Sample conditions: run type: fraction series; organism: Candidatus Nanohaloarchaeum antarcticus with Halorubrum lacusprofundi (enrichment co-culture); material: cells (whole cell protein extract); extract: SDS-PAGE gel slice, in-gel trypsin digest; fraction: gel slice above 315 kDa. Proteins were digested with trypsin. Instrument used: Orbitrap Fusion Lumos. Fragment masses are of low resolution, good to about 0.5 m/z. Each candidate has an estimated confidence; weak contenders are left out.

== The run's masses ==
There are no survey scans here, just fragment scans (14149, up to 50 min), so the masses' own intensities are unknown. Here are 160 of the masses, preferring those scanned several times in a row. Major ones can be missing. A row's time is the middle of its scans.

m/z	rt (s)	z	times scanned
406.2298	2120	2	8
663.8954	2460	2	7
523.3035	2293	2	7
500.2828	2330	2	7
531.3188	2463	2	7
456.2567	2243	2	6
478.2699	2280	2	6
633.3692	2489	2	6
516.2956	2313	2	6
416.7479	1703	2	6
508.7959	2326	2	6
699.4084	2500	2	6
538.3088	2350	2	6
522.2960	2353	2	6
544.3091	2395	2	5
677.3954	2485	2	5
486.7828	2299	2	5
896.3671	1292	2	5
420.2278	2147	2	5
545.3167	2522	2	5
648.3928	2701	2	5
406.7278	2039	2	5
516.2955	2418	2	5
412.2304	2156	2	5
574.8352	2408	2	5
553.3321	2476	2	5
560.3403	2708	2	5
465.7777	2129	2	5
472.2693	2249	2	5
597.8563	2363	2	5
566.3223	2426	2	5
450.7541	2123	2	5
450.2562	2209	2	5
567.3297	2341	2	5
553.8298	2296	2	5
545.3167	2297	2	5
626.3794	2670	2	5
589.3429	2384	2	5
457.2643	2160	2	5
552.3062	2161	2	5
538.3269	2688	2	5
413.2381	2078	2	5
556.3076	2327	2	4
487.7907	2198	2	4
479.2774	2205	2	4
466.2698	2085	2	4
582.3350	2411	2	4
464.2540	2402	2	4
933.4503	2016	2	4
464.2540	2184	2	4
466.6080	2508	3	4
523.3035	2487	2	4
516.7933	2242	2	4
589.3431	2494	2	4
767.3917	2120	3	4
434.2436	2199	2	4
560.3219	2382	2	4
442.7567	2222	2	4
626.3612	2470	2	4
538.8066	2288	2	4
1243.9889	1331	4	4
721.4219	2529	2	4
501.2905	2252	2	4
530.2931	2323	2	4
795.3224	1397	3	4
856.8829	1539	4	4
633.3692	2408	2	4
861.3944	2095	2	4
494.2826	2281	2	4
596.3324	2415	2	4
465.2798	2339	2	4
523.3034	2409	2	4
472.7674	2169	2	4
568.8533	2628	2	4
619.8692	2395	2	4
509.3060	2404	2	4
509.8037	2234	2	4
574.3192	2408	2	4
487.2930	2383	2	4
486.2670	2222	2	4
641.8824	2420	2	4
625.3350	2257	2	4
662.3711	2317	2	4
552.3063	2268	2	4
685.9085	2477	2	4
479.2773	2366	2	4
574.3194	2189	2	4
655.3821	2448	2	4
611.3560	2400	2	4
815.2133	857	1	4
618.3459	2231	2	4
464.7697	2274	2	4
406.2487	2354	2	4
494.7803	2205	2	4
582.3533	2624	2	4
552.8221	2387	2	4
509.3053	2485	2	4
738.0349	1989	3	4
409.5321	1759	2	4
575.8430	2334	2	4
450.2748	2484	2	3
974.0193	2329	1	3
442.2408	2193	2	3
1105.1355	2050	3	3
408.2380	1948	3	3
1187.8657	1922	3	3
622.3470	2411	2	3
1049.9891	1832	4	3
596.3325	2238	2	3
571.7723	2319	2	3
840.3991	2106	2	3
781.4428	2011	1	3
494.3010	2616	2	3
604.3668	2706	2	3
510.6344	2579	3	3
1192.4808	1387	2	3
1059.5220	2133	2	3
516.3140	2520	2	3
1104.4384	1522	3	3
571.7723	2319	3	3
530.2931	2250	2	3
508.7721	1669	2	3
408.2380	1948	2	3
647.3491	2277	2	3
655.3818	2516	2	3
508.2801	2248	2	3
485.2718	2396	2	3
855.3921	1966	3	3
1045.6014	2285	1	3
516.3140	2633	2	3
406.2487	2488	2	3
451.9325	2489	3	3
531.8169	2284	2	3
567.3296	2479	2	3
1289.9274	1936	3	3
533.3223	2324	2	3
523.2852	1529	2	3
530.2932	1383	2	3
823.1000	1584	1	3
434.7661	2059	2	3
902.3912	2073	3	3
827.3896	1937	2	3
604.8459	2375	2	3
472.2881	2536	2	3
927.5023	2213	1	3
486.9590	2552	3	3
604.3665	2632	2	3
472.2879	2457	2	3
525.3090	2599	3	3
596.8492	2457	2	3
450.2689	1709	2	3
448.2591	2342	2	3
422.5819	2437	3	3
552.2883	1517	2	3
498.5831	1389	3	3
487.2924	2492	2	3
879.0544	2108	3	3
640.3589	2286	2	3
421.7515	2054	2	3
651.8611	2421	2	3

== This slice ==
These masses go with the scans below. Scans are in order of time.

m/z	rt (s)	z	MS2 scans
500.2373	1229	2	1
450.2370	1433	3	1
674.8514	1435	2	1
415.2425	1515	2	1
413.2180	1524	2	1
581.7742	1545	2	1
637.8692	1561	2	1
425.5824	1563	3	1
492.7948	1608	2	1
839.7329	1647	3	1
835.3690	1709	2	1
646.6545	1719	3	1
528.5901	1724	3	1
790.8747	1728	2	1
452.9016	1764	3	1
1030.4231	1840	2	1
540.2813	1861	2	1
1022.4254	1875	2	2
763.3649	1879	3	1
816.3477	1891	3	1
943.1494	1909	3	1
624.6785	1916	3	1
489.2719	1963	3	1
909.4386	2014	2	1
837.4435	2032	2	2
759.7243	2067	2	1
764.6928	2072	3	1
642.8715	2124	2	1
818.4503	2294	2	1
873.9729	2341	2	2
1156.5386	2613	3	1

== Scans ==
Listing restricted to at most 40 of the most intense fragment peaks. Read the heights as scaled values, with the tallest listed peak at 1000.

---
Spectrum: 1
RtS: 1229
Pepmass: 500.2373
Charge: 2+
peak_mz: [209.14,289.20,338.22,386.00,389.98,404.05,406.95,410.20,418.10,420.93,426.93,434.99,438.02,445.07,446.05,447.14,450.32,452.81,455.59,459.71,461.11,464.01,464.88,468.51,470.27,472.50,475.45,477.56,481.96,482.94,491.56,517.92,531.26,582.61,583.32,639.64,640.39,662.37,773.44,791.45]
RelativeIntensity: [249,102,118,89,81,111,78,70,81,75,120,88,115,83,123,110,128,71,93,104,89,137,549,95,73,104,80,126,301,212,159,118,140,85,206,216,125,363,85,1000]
Peak identities:
y2 +NR: 289.20
y3 +E: 418.10
y4 +I: 531.26
y5 +M: 662.37
y6 +E: 791.45
y7^2 +H: 464.88
b2 +AH: 209.14
b3 +E: 338.22
y6-H2O: 773.44
p-H2O^2: 491.56
Assignment: AHEMIENR, probability 0.99

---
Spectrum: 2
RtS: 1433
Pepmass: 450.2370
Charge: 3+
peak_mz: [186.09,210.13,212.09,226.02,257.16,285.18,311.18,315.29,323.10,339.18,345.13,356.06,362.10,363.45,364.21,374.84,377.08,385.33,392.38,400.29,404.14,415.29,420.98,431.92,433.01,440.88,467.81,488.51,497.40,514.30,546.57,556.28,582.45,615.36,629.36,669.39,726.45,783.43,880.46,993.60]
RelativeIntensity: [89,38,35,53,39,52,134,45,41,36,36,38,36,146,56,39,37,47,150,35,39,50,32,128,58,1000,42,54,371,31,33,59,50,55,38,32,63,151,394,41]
Peak identities:
y5: 629.36
y5^2: 315.29
y6 +P: 726.45
y7 +G: 783.43
y7^2: 392.38
y8 +P: 880.46
y8^2: 440.88
y9 +L: 993.60
y9^2: 497.40
y11^2 +AV: 582.45
b2 +AN: 186.09
b3 +A: 257.16
y8-H2O^2: 431.92
y3 or y6^2: 363.45
Assignment: ANAVLPGPHETSR, probability 0.99

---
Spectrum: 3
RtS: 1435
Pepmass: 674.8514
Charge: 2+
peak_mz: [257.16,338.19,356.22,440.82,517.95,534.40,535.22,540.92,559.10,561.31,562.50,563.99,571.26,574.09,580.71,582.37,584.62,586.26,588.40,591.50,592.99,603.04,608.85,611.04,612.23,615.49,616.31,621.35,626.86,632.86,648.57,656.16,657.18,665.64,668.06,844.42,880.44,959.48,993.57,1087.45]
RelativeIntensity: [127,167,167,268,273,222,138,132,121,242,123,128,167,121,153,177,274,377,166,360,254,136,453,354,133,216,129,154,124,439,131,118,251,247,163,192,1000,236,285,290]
The same neutral mass as scan 2, in a different charge state and at about the same time. The peaks in common include that scan's b3, y8, y8^2, y9 and y11^2.
Peak identities:
y8: 880.44
y8^2: 440.82
y9 +L: 993.57
y11^2 +AV: 582.37
b3 +ANA: 257.16
b4 +V: 356.22
b11: 1087.45
b4-H2O: 338.19
Assignment: ANAVLPGPHETSR, probability 0.90

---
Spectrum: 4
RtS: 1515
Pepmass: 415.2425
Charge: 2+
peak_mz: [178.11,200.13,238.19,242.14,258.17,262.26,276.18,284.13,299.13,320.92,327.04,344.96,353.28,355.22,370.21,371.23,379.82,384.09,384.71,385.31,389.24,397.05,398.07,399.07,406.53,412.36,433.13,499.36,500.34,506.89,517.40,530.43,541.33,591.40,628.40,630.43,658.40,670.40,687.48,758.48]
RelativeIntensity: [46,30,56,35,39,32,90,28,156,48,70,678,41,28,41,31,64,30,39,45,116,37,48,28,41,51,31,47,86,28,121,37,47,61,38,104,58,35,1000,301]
Peak identities:
y2 +EK: 276.18
y3 +I: 389.24
y4 +Q: 517.40
y5 +L: 630.43
y6 +G: 687.48
y7 +A: 758.48
y7^2: 379.82
b3 +AAG: 200.13
y2-H2O: 258.17
y4-H2O: 499.36
y4-NH3: 500.34
y6-NH3: 670.40
Assignment: AAGLQIEK, probability 0.98

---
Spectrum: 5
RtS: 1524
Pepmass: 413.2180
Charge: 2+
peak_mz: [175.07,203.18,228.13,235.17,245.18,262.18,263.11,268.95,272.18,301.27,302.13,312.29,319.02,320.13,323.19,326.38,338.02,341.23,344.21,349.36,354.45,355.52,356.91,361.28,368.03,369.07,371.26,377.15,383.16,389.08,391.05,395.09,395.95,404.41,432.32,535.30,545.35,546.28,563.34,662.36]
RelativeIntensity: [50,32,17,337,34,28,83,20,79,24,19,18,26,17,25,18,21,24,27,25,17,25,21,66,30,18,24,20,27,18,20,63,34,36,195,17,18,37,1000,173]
Peak identities:
y1 +R: 175.07
y2 +S: 262.18
y3 +V: 361.28
y4 +A: 432.32
y5 +M: 563.34
y6 +V: 662.36
b2 +YV: 263.11
y3-NH3: 344.21
a2: 235.17
Assignment: YVMAVSR, probability 0.99

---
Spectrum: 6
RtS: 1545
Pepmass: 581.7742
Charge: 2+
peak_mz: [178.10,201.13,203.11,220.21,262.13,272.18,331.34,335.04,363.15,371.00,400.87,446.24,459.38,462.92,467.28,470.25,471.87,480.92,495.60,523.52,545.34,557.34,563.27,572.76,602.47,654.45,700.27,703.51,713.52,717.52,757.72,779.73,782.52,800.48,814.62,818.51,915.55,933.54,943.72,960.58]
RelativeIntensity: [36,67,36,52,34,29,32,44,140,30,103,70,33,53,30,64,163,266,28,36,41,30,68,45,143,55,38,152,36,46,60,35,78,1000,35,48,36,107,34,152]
Peak identities:
y3 +LAK: 331.34
y4 +D: 446.24
y5 +V: 545.34
y6 +G: 602.47
y7 +T: 703.51
y8 +P: 800.48
y8^2: 400.87
y9 +C(cam): 960.58
y9^2: 480.92
b2 +SD: 203.11
b3 +C(cam): 363.15
b7: 717.52
y2-NH3: 201.13
y8-H2O: 782.52
y9-H2O^2: 471.87
a3: 335.04
Assignment: SDC(cam)PTGVDLAK, probability 0.99

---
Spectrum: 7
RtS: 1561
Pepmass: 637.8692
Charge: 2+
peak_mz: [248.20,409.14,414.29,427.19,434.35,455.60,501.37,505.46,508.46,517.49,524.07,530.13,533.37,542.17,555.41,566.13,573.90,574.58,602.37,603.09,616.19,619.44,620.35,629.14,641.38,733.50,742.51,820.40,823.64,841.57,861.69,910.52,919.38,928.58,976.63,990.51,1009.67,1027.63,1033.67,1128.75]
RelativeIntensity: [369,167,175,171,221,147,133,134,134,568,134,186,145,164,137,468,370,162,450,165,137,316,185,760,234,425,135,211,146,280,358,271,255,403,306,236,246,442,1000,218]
Peak identities:
y2 +TK: 248.20
y4 +SV: 434.35
y5 +V: 533.37
y7 +VT: 733.50
y8 +K: 861.69
y9 +D: 976.63
y10 +G: 1033.67
y10^2: 517.49
y11^2 +I: 573.90
y12^2 +G: 602.37
b5: 414.29
b7 +KV: 641.38
b8 +T: 742.51
b9 +V: 841.57
b10 +S: 928.58
b11 +V: 1027.63
y10-H2O^2: 508.46
b10-H2O: 910.52
b11-H2O: 1009.67
b12 or y11-H2O: 1128.75
p-H2O^2: 629.14
Assignment: AGIGDKVTVSVTK, probability 0.99

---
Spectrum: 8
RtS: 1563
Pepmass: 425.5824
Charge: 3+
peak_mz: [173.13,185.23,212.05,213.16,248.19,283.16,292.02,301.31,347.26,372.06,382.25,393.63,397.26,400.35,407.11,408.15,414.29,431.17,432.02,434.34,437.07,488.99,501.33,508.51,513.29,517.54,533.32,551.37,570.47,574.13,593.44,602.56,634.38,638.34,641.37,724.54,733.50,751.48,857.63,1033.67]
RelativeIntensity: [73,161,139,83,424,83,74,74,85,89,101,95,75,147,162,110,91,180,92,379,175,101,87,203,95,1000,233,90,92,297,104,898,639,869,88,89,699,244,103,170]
The same neutral mass as scan 7, in a different charge state and at about the same time. Shared peaks include that scan's y2, y4, y5, y7, y10, y10^2, y11^2 and y12^2.
Peak identities:
y2 +TK: 248.19
y3 +V: 347.26
y4 +S: 434.34
y5 +V: 533.32
y6 +T: 634.38
y7 +V: 733.50
y8^2 +K: 431.17
y9^2 +D: 488.99
y10 +G: 1033.67
y10^2: 517.54
y11^2 +I: 574.13
y12^2 +G: 602.56
b5: 414.29
b7 +KV: 641.37
b8^2 +T: 372.06
y10-H2O^2: 508.51
y12-H2O^2: 593.44
b5-NH3: 397.26
Assignment: AGIGDKVTVSVTK, probability 0.99

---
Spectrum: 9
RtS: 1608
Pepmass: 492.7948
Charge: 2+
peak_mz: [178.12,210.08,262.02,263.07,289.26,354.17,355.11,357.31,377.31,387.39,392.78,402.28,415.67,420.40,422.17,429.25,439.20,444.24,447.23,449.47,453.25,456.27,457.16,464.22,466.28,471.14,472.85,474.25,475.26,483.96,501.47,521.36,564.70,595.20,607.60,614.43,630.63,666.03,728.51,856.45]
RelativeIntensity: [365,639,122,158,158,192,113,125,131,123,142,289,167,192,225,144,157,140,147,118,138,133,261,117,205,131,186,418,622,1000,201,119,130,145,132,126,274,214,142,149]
Peak identities:
y3 +AAK: 289.26
y4 +I: 402.28
y5 +V: 501.47
y6 +I: 614.43
y7 +N: 728.51
y9 +GA: 856.45
b4-NH3: 354.17
b5-H2O: 466.28
p-H2O^2: 483.96
Assignment: QGANIVIAAK, probability 0.85; or another sequence or form, probability 0.15

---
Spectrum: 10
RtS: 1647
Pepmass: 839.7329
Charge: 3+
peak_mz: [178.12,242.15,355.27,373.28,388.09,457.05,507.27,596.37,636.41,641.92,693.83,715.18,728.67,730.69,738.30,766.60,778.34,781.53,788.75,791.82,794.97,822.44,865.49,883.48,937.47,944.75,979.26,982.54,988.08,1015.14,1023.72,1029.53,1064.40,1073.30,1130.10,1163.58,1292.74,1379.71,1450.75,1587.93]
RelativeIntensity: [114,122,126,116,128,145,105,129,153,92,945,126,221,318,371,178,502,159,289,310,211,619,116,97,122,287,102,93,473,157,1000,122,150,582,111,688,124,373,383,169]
Peak identities:
y5: 636.41
y7 +GE: 822.44
y8 +D: 937.47
y10 +PE: 1163.58
y11 +E: 1292.74
y12 +S: 1379.71
y13 +A: 1450.75
y14 +H: 1587.93
y16^2 +AA: 865.49
y18^2 +GT: 944.75
y19^2 +S: 988.08
y20^2 +A: 1023.72
y21^2 +V: 1073.30
b4: 373.28
y19-H2O^2: 979.26
b3-H2O: 242.15
b4-H2O: 355.27
Assignment: ASTLVASGTAAHASEPEDGENAIYR, probability 0.99

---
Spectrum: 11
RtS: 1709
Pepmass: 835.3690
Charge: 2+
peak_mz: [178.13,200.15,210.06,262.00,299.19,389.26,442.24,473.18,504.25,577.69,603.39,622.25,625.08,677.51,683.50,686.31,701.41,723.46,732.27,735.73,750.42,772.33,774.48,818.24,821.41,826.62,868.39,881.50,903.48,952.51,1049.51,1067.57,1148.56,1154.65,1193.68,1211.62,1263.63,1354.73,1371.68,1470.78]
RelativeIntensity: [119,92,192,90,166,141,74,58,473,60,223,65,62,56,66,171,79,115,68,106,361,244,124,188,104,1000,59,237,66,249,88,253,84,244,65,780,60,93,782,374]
Peak identities:
y4: 389.26
y5 +N(deam): 504.25
y7 +FV: 750.42
y8 +M: 881.50
y9 +A: 952.51
y10 +D: 1067.57
y11 +S: 1154.65
y11^2: 577.69
y12 +G: 1211.62
y13 +C(cam): 1371.68
y13^2: 686.31
y14 +V: 1470.78
y14^2: 735.73
b2 +QA: 200.15
b3 +V: 299.19
y12-H2O: 1193.68
y13-H2O^2: 677.51
b4-NH3: 442.24
b7-NH3: 701.41
b8-NH3: 772.33
b9-NH3: 903.48
b11-H2O: 1148.56
b12-H2O: 1263.63
y6 or b6: 603.39
b10-H2O or y10-H2O: 1049.51
p-H2O^2: 826.62
Assignment: QAVC(cam)GSDAMFVN(deam)GGQK, probability 0.98

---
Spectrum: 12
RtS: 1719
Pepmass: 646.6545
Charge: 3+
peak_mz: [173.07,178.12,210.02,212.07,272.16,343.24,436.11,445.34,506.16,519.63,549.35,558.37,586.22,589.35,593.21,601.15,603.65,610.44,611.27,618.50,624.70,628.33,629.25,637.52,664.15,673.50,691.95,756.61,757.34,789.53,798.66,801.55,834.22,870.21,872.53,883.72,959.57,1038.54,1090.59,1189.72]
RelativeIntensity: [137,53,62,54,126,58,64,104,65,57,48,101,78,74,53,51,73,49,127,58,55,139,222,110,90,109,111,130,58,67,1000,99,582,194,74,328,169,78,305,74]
Peak identities:
y5: 445.34
y6 +I: 558.37
y7 +D: 673.50
y9 +GA: 801.55
y10 +A: 872.53
y11 +S: 959.57
y12 +M: 1090.59
y13 +V: 1189.72
y14^2 +H: 664.15
y17^2 +PGD: 798.66
y18^2 +A: 834.22
y19^2 +V: 883.72
b2 +TA: 173.07
b3 +V: 272.16
b4 +A: 343.24
y17-H2O^2: 789.53
Assignment: TAVAPGDHVMSAGADIAAGAR, probability 0.99

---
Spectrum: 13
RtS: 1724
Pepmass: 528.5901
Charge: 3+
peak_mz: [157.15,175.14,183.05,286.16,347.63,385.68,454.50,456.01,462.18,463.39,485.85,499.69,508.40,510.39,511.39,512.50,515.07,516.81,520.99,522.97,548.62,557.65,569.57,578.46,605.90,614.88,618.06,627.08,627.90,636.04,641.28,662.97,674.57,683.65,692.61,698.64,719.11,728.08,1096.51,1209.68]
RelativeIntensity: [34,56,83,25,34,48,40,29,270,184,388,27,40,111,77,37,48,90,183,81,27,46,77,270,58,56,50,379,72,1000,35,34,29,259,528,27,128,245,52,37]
Peak identities:
y1 +R: 175.14
y8^2: 520.99
y8^3: 347.63
y9^2 +D: 578.46
y10^2 +D: 636.04
y11^2 +L: 692.61
y11^3: 462.18
y12^2 +A: 728.08
y12^3: 485.85
y1-H2O: 157.15
y12-H2O^2: 719.11
b2-H2O: 183.05
b6-H2O: 641.28
a3: 286.16
b11^2 or y10-H2O^2: 627.08
y11-H2O^2 or y11-NH3^2: 683.65
p-H2O^3: 522.97
Assignment: (ac)-SALDDDGYRAFRR, probability 0.99

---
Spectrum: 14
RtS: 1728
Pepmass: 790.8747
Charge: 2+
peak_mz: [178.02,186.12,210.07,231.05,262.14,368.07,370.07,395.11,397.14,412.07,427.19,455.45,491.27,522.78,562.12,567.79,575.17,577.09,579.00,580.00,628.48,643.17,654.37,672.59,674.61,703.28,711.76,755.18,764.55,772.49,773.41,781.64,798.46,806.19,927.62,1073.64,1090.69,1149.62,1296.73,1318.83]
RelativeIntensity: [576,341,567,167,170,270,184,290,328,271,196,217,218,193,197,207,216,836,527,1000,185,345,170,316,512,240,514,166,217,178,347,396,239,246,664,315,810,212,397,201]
Peak identities:
y4: 491.27
y5 +Y: 654.37
y11: 1296.73
b2 +AN: 186.12
b6: 628.48
b8 +GI: 798.46
b9 +E: 927.62
b10 +Y: 1090.69
b12 +ID: 1318.83
b10-NH3: 1073.64
p-H2O^2: 781.64
Assignment: ANVSKQGIEYIDDE, probability 0.90

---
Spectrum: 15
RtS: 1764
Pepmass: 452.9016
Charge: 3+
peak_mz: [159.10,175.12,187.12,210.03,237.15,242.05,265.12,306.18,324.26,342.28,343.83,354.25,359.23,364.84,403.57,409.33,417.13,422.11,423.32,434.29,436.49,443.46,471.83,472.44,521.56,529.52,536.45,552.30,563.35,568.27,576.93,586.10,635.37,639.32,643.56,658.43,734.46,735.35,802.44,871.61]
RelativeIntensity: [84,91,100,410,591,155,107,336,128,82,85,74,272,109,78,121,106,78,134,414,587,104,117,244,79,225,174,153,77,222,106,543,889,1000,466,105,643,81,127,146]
Peak identities:
y1 +R: 175.12
y3 +PS: 359.23
y4 +L: 472.44
y5 +Y: 635.37
y6 +V: 734.46
y7 +H: 871.61
y7^2: 436.49
y8^2 +A: 471.83
y9^2 +D: 529.52
y10^2 +L: 586.10
y11^2 +D: 643.56
b2 +AD: 187.12
b8^2: 443.46
y3-NH3: 342.28
y10-H2O^2: 576.93
b8-H2O^2: 434.29
a2: 159.10
y6 13C: 735.35
Assignment: ADLDAHVYLPSR, probability 0.99

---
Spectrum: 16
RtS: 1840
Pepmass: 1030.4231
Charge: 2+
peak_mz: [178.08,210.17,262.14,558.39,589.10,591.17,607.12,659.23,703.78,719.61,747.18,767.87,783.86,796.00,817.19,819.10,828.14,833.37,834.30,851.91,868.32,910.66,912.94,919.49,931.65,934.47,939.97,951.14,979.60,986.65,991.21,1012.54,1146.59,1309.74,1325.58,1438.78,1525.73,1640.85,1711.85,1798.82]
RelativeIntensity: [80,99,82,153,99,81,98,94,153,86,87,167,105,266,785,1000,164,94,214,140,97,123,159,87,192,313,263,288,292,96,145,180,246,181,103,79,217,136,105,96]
Peak identities:
y4: 558.39
y6 +C(cam)D: 833.37
y7 +T: 934.47
y9 +LV: 1146.59
y10 +Y: 1309.74
y11 +E: 1438.78
y12 +S: 1525.73
y13 +D: 1640.85
y14 +A: 1711.85
y15 +S: 1798.82
b2 +M(ox)N: 262.14
Assignment: M(ox)NSADSEYLVTC(cam)DGYYR, probability 0.99

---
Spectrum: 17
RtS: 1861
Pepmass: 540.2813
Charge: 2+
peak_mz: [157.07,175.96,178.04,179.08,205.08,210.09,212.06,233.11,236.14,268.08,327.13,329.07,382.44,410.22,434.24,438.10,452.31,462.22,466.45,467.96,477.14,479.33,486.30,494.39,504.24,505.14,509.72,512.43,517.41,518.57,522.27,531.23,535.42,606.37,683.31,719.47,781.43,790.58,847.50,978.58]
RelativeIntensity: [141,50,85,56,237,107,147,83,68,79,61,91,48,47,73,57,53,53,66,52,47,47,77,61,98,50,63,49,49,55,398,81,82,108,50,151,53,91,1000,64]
Peak identities:
y3 +TWK: 434.24
y4 +T: 535.42
y5 +A: 606.37
y6 +L: 719.47
y7 +A: 790.58
y8 +G: 847.50
y9 +M: 978.58
b2 +TM: 233.11
a2: 205.08
p-H2O^2: 531.23
Assignment: TMGALATTWK, probability 0.99

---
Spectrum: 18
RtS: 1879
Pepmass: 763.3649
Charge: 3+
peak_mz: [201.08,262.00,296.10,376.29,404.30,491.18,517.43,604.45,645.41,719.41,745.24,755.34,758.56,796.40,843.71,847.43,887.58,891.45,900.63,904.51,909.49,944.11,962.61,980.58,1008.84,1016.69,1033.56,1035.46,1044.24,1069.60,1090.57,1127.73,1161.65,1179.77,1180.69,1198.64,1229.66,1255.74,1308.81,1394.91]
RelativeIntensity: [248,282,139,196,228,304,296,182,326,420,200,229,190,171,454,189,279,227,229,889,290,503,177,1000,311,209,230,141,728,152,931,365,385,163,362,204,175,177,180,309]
Peak identities:
y4: 376.29
y5 +D: 491.18
y6 +I: 604.45
y7 +D: 719.41
y8 +Q: 847.43
y9 +G: 904.51
y10 +E: 1033.56
y10^2: 517.43
y11 +G: 1090.57
y12 +A: 1161.65
y13 +F: 1308.81
b8: 796.40
b9 +I: 909.49
b10 +A: 980.58
b11 +F: 1127.73
b12 +A: 1198.64
b13 +G: 1255.74
b9-H2O: 891.45
b10-H2O: 962.61
Assignment: GASDNHITIAFAGEGQDIDTGAK, probability 0.99

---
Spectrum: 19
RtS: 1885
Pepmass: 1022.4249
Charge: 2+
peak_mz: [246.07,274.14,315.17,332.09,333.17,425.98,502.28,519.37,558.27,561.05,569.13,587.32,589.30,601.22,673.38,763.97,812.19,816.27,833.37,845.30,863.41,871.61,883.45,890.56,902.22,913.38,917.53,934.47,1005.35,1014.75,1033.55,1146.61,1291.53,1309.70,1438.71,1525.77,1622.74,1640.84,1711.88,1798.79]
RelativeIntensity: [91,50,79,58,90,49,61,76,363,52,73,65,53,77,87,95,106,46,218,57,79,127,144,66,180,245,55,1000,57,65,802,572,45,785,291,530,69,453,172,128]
Compared with scan 16, the neutral mass is about 16.00 Da lighter. The peaks in common include scan 16's y7, y9, y10, y11, y12, y13, y14 and y15. Moved by the same mass: that scan's b2 to 246.07.
Peak identities:
y4: 558.27
y5 +D: 673.38
y6 +C(cam): 833.37
y7 +T: 934.47
y8 +V: 1033.55
y9 +L: 1146.61
y10 +Y: 1309.70
y11 +E: 1438.71
y12 +S: 1525.77
y13 +D: 1640.84
y14 +A: 1711.88
y15 +S: 1798.79
b2 +MN: 246.07
b3 +S: 333.17
b5 +AD: 519.37
y6-NH3: 816.27
y7-NH3: 917.53
y10-H2O: 1291.53
y13-H2O: 1622.74
y13-H2O^2: 812.19
b3-H2O: 315.17
b5-NH3: 502.28
b6-NH3: 589.30
Assignment: MNSADSEYLVTC(cam)DGYYR, probability 0.99

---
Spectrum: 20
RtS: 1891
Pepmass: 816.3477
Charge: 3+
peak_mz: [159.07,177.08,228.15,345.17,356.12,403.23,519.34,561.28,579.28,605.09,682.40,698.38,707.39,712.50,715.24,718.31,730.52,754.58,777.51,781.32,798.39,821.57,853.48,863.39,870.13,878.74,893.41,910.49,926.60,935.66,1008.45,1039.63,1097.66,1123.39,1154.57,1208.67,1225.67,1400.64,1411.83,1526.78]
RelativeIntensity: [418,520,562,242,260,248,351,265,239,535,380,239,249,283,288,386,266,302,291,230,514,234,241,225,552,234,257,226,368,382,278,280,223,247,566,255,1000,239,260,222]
Peak identities:
y2 +SA: 177.08
y6: 579.28
b3 +GAV: 228.15
b4 +Q: 356.12
b5 +Y: 519.34
b6 +Y: 682.40
b9 +KDN: 1039.63
b10 +D: 1154.57
b11 +A: 1225.67
b12 +W: 1411.83
b13 +D: 1526.78
b14^2 +D: 821.57
b15^2 +N: 878.74
y6-H2O: 561.28
b11-NH3: 1208.67
Imm-W: 159.07
Assignment: GAVQYYKDNDAWDDNLTEGDSA, probability 0.99

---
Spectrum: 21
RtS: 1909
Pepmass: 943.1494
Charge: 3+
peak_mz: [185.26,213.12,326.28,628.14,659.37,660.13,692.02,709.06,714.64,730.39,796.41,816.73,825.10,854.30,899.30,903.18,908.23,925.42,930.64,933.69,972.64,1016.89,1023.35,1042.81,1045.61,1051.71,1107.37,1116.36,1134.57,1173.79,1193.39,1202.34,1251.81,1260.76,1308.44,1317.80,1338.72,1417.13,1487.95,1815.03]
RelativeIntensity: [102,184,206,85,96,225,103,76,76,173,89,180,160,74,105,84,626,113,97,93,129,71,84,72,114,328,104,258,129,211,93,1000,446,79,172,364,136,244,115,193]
Peak identities:
y6: 659.37
y7 +A: 730.39
y9 +TV: 930.64
y10 +D: 1045.61
y12 +SK: 1260.76
y13 +G: 1317.80
y14^2 +V: 709.06
y15 +A: 1487.95
y18 +PTE: 1815.03
y18^2: 908.23
y19^2 +E: 972.64
y20^2 +T: 1023.35
y21^2 +G: 1051.71
y22^2 +E: 1116.36
y24^2 +GD: 1202.34
y25^2 +V: 1251.81
y26^2 +L: 1308.44
b2 +VL: 213.12
b3 +L: 326.28
y18-H2O^2: 899.30
y21-H2O^2: 1042.81
y22-H2O^2: 1107.37
y24-H2O^2: 1193.39
a2: 185.26
y11 or y23^2: 1173.79
Assignment: VLLVGDEGTEPTEAVGSKDTVAGQIADR, probability 0.99

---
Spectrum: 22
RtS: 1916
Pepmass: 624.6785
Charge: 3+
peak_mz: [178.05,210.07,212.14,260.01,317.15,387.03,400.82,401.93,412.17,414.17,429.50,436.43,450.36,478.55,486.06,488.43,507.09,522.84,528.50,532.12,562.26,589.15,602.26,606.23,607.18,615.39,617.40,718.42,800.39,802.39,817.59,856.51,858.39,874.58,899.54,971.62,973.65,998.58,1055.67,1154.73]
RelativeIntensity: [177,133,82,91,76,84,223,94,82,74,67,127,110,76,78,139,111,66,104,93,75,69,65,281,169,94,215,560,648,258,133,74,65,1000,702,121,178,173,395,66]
Peak identities:
y4: 488.43
y5 +E: 617.40
y6 +T: 718.42
y7 +V: 817.59
y8 +G: 874.58
y9 +V: 973.65
b7: 800.39
b7^2: 400.82
b8 +V: 899.54
b8^2: 450.36
b9 +V: 998.58
b10 +G: 1055.67
b10^2: 528.50
b11 +V: 1154.73
y8-H2O: 856.51
y9-H2O^2: 478.55
b2-H2O: 212.14
Assignment: TQREVADVVGVTEVTIR, probability 0.90

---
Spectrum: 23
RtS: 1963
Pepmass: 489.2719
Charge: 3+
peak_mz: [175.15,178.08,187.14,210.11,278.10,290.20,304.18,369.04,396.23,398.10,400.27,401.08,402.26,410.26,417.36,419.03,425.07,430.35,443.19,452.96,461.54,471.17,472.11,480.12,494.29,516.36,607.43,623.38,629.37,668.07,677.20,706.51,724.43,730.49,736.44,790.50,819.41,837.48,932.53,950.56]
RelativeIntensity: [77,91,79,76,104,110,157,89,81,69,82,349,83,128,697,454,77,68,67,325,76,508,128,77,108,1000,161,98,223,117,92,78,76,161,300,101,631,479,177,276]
Peak identities: nothing assigned
Assignment: unknown

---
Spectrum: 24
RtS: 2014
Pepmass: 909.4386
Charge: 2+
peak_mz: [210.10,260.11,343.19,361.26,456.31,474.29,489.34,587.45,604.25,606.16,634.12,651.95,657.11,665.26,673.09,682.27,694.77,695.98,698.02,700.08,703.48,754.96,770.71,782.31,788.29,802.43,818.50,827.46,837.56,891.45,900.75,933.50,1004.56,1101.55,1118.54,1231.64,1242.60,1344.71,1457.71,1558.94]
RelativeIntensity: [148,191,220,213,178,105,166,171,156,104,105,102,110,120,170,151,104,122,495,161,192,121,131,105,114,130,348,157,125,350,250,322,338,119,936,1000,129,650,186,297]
Peak identities:
y4: 489.34
y5 +D: 604.25
y6 +V: 703.48
y7 +D: 818.50
y8 +D: 933.50
y9 +A: 1004.56
y10 +N: 1118.54
y11 +L: 1231.64
y12 +L: 1344.71
y12^2: 673.09
y13 +L: 1457.71
y14 +T: 1558.94
b2 +MQ: 260.11
b3 +T: 361.26
b4 +L: 474.29
b5 +L: 587.45
y10-NH3: 1101.55
b3-H2O: 343.19
b4-H2O: 456.31
p-H2O^2: 900.75
Assignment: MQTLLLNADDVDENAR, probability 0.99

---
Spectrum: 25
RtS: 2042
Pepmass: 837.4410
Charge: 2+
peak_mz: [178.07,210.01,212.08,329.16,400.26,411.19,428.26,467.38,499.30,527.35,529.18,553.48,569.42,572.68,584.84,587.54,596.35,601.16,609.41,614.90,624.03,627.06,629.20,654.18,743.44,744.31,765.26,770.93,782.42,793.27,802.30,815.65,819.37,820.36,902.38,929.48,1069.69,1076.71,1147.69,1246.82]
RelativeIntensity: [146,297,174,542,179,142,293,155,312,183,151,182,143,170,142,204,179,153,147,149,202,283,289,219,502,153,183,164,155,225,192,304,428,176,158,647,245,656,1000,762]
Peak identities:
y7: 743.44
y9 +GE: 929.48
y10 +F: 1076.71
y11 +A: 1147.69
y12 +V: 1246.82
y12^2: 624.03
b3 +VND: 329.16
b4 +V: 428.26
b5 +V: 527.35
b8 +AFG: 802.30
y12-H2O^2: 614.90
b4-NH3: 411.19
a4: 400.26
a5: 499.30
y7 13C: 744.31
Assignment: VNDVVAFGEPSVDVVK, probability 0.90

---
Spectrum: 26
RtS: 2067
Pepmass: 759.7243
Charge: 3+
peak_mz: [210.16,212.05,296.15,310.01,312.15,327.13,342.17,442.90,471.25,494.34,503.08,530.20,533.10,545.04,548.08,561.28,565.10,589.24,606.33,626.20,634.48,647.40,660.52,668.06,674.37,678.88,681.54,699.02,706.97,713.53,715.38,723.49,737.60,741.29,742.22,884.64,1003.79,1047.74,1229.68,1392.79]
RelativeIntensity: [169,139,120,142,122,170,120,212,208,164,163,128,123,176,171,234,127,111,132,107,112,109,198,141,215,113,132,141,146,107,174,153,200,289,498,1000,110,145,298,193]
Peak identities:
y5: 561.28
y6 +I: 674.37
y8 +PL: 884.64
y8^2: 442.90
y9 +Y: 1047.74
y10^2 +E: 589.24
b6: 660.52
b11: 1229.68
b12 +Y: 1392.79
Assignment: HQPPAEVPDEEYPLILTTAR at M+1, probability 0.90

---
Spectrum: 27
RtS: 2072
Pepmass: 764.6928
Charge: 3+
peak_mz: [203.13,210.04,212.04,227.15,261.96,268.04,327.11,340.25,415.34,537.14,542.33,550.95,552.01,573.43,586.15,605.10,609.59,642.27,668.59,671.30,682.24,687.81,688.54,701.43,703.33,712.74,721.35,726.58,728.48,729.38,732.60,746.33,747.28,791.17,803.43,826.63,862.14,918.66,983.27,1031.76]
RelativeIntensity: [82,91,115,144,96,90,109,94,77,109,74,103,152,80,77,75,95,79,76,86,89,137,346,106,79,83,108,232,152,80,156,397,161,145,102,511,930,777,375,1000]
Peak identities:
y4: 573.43
y5 +D: 688.54
y9^2: 552.01
y10^2 +D: 609.59
y12^2 +YA: 726.58
y13^2 +E: 791.17
y14^2 +A: 826.63
y15^2 +A: 862.14
y17^2 +EI: 983.27
y18^2 +P: 1031.76
b13^2: 687.81
a2: 203.13
a5: 542.33
y7 or y16^2: 918.66
Assignment: TEPEIAAEYADLADDDLRER, probability 0.99

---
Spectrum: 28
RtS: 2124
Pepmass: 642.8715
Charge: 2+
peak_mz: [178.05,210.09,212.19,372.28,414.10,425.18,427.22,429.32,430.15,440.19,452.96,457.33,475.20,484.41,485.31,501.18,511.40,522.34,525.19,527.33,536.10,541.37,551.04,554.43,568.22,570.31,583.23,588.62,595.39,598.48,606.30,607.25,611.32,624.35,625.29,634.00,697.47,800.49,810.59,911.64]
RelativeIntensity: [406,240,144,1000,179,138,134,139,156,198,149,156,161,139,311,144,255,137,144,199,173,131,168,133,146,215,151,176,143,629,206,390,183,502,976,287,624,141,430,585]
Peak identities:
y4: 372.28
y5 +L: 485.31
y6 +L: 598.48
y7 +V: 697.47
y8 +L: 810.59
y9 +T: 911.64
b5: 475.20
b8 +LVL: 800.49
b6-H2O: 570.31
p-H2O^2: 634.00
Assignment: GGMQTLVLLPAGK, probability 0.99

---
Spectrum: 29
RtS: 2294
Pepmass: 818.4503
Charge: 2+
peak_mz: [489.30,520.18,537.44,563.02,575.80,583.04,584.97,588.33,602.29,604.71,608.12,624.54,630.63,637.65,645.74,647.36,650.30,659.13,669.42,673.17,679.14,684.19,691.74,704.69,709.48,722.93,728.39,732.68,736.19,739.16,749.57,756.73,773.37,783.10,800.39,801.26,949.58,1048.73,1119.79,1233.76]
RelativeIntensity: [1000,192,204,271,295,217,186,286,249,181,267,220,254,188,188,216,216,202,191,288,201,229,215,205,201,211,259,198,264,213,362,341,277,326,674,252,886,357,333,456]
Peak identities:
y5: 489.30
y6 +I: 602.29
y7 +F: 749.57
y9 +SL: 949.58
y10 +V: 1048.73
y11 +A: 1119.79
y12 +N: 1233.76
b6: 588.33
b7-H2O: 669.42
Assignment: TTSLNAVSLFIPSSAK, probability 0.90

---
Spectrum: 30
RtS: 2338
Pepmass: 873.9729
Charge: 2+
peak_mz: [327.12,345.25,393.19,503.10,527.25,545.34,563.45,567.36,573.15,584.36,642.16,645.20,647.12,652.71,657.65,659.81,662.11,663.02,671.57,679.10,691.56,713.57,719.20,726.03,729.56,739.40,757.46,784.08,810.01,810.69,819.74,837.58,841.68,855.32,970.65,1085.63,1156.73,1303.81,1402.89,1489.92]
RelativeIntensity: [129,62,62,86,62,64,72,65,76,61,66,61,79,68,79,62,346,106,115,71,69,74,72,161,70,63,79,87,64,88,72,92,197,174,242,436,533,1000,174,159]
Peak identities:
y6: 671.57
y8 +GL: 841.68
y9 +E: 970.65
y10 +D: 1085.63
y11 +A: 1156.73
y12 +F: 1303.81
y12^2: 652.71
y13 +V: 1402.89
y14 +S: 1489.92
b4: 345.25
b4-H2O: 327.12
a6: 563.45
Assignment: TGVSVFADEGLNALVVR, probability 0.99

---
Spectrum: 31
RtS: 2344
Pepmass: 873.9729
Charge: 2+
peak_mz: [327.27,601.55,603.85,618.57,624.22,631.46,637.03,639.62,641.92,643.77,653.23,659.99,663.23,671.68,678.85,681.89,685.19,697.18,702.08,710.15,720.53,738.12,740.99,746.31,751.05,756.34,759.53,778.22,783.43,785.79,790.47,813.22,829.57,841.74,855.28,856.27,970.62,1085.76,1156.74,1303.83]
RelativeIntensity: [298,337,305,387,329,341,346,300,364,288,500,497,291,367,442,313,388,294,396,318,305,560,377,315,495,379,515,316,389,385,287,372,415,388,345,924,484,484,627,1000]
Same precursor as scan 30 and at about the same time. Shared peaks include that scan's y6, y8, y9, y10, y11 and y12.
Peak identities:
y6: 671.68
y8 +GL: 841.74
y9 +E: 970.62
y10 +D: 1085.76
y11 +A: 1156.74
y12 +F: 1303.83
y13^2 +V: 702.08
y12-H2O^2: 643.77
b4-H2O: 327.27
Assignment: TGVSVFADEGLNALVVR, probability 0.90

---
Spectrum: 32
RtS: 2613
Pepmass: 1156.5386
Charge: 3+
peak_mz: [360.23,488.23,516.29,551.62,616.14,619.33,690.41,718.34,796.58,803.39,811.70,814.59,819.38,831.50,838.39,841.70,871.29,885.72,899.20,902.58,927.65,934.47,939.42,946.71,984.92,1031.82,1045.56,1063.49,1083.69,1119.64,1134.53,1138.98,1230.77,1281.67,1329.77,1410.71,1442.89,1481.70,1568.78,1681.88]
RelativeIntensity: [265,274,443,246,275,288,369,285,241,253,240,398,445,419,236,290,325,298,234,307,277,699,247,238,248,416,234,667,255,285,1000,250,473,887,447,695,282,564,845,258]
Peak identities:
y5: 619.33
y6 +A: 690.41
y7 +E: 819.38
y8 +D: 934.47
y9 +E: 1063.49
y10 +A: 1134.53
y11 +F: 1281.67
y12 +E: 1410.71
y13 +A: 1481.70
y14 +S: 1568.78
y15 +L: 1681.88
y15^2: 841.70
y16^2 +D: 899.20
y20^2: 1119.64
b3 +M(ox)VL: 360.23
b5 +GV: 516.29
b7 +SD: 718.34
b8 +I: 831.50
b9 +A: 902.58
b12 +EAQ: 1230.77
b12^2: 616.14
b13 +V: 1329.77
b14 +L: 1442.89
y4-NH3: 488.23
y9-H2O: 1045.56
Assignment: M(ox)VLGVSDIAEAQVLTQDLSAEFAEDEANNDEK, probability 0.99

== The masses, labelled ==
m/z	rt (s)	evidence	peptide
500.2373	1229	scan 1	AHEMIENR
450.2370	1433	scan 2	ANAVLPGPHETSR
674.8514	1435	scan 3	ANAVLPGPHETSR
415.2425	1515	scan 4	AAGLQIEK
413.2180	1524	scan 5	YVMAVSR
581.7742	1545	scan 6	SDC(cam)PTGVDLAK
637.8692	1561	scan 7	AGIGDKVTVSVTK
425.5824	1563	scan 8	AGIGDKVTVSVTK
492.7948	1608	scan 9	QGANIVIAAK
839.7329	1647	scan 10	ASTLVASGTAAHASEPEDGENAIYR
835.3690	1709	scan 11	QAVC(cam)GSDAMFVN(deam)GGQK
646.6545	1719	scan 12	TAVAPGDHVMSAGADIAAGAR
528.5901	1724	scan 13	(ac)-SALDDDGYRAFRR
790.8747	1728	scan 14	ANVSKQGIEYIDDE
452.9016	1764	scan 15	ADLDAHVYLPSR
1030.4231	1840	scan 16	M(ox)NSADSEYLVTC(cam)DGYYR
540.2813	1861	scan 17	TMGALATTWK
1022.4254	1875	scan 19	MNSADSEYLVTC(cam)DGYYR
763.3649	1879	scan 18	GASDNHITIAFAGEGQDIDTGAK
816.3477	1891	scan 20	GAVQYYKDNDAWDDNLTEGDSA
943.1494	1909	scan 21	VLLVGDEGTEPTEAVGSKDTVAGQIADR
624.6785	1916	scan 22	TQREVADVVGVTEVTIR
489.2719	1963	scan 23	not assigned
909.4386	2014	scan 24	MQTLLLNADDVDENAR
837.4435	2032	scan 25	VNDVVAFGEPSVDVVK
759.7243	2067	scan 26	HQPPAEVPDEEYPLILTTAR at M+1
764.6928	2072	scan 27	TEPEIAAEYADLADDDLRER
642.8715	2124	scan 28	GGMQTLVLLPAGK
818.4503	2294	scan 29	TTSLNAVSLFIPSSAK
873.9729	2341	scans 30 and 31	TGVSVFADEGLNALVVR
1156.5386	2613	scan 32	M(ox)VLGVSDIAEAQVLTQDLSAEFAEDEANNDEK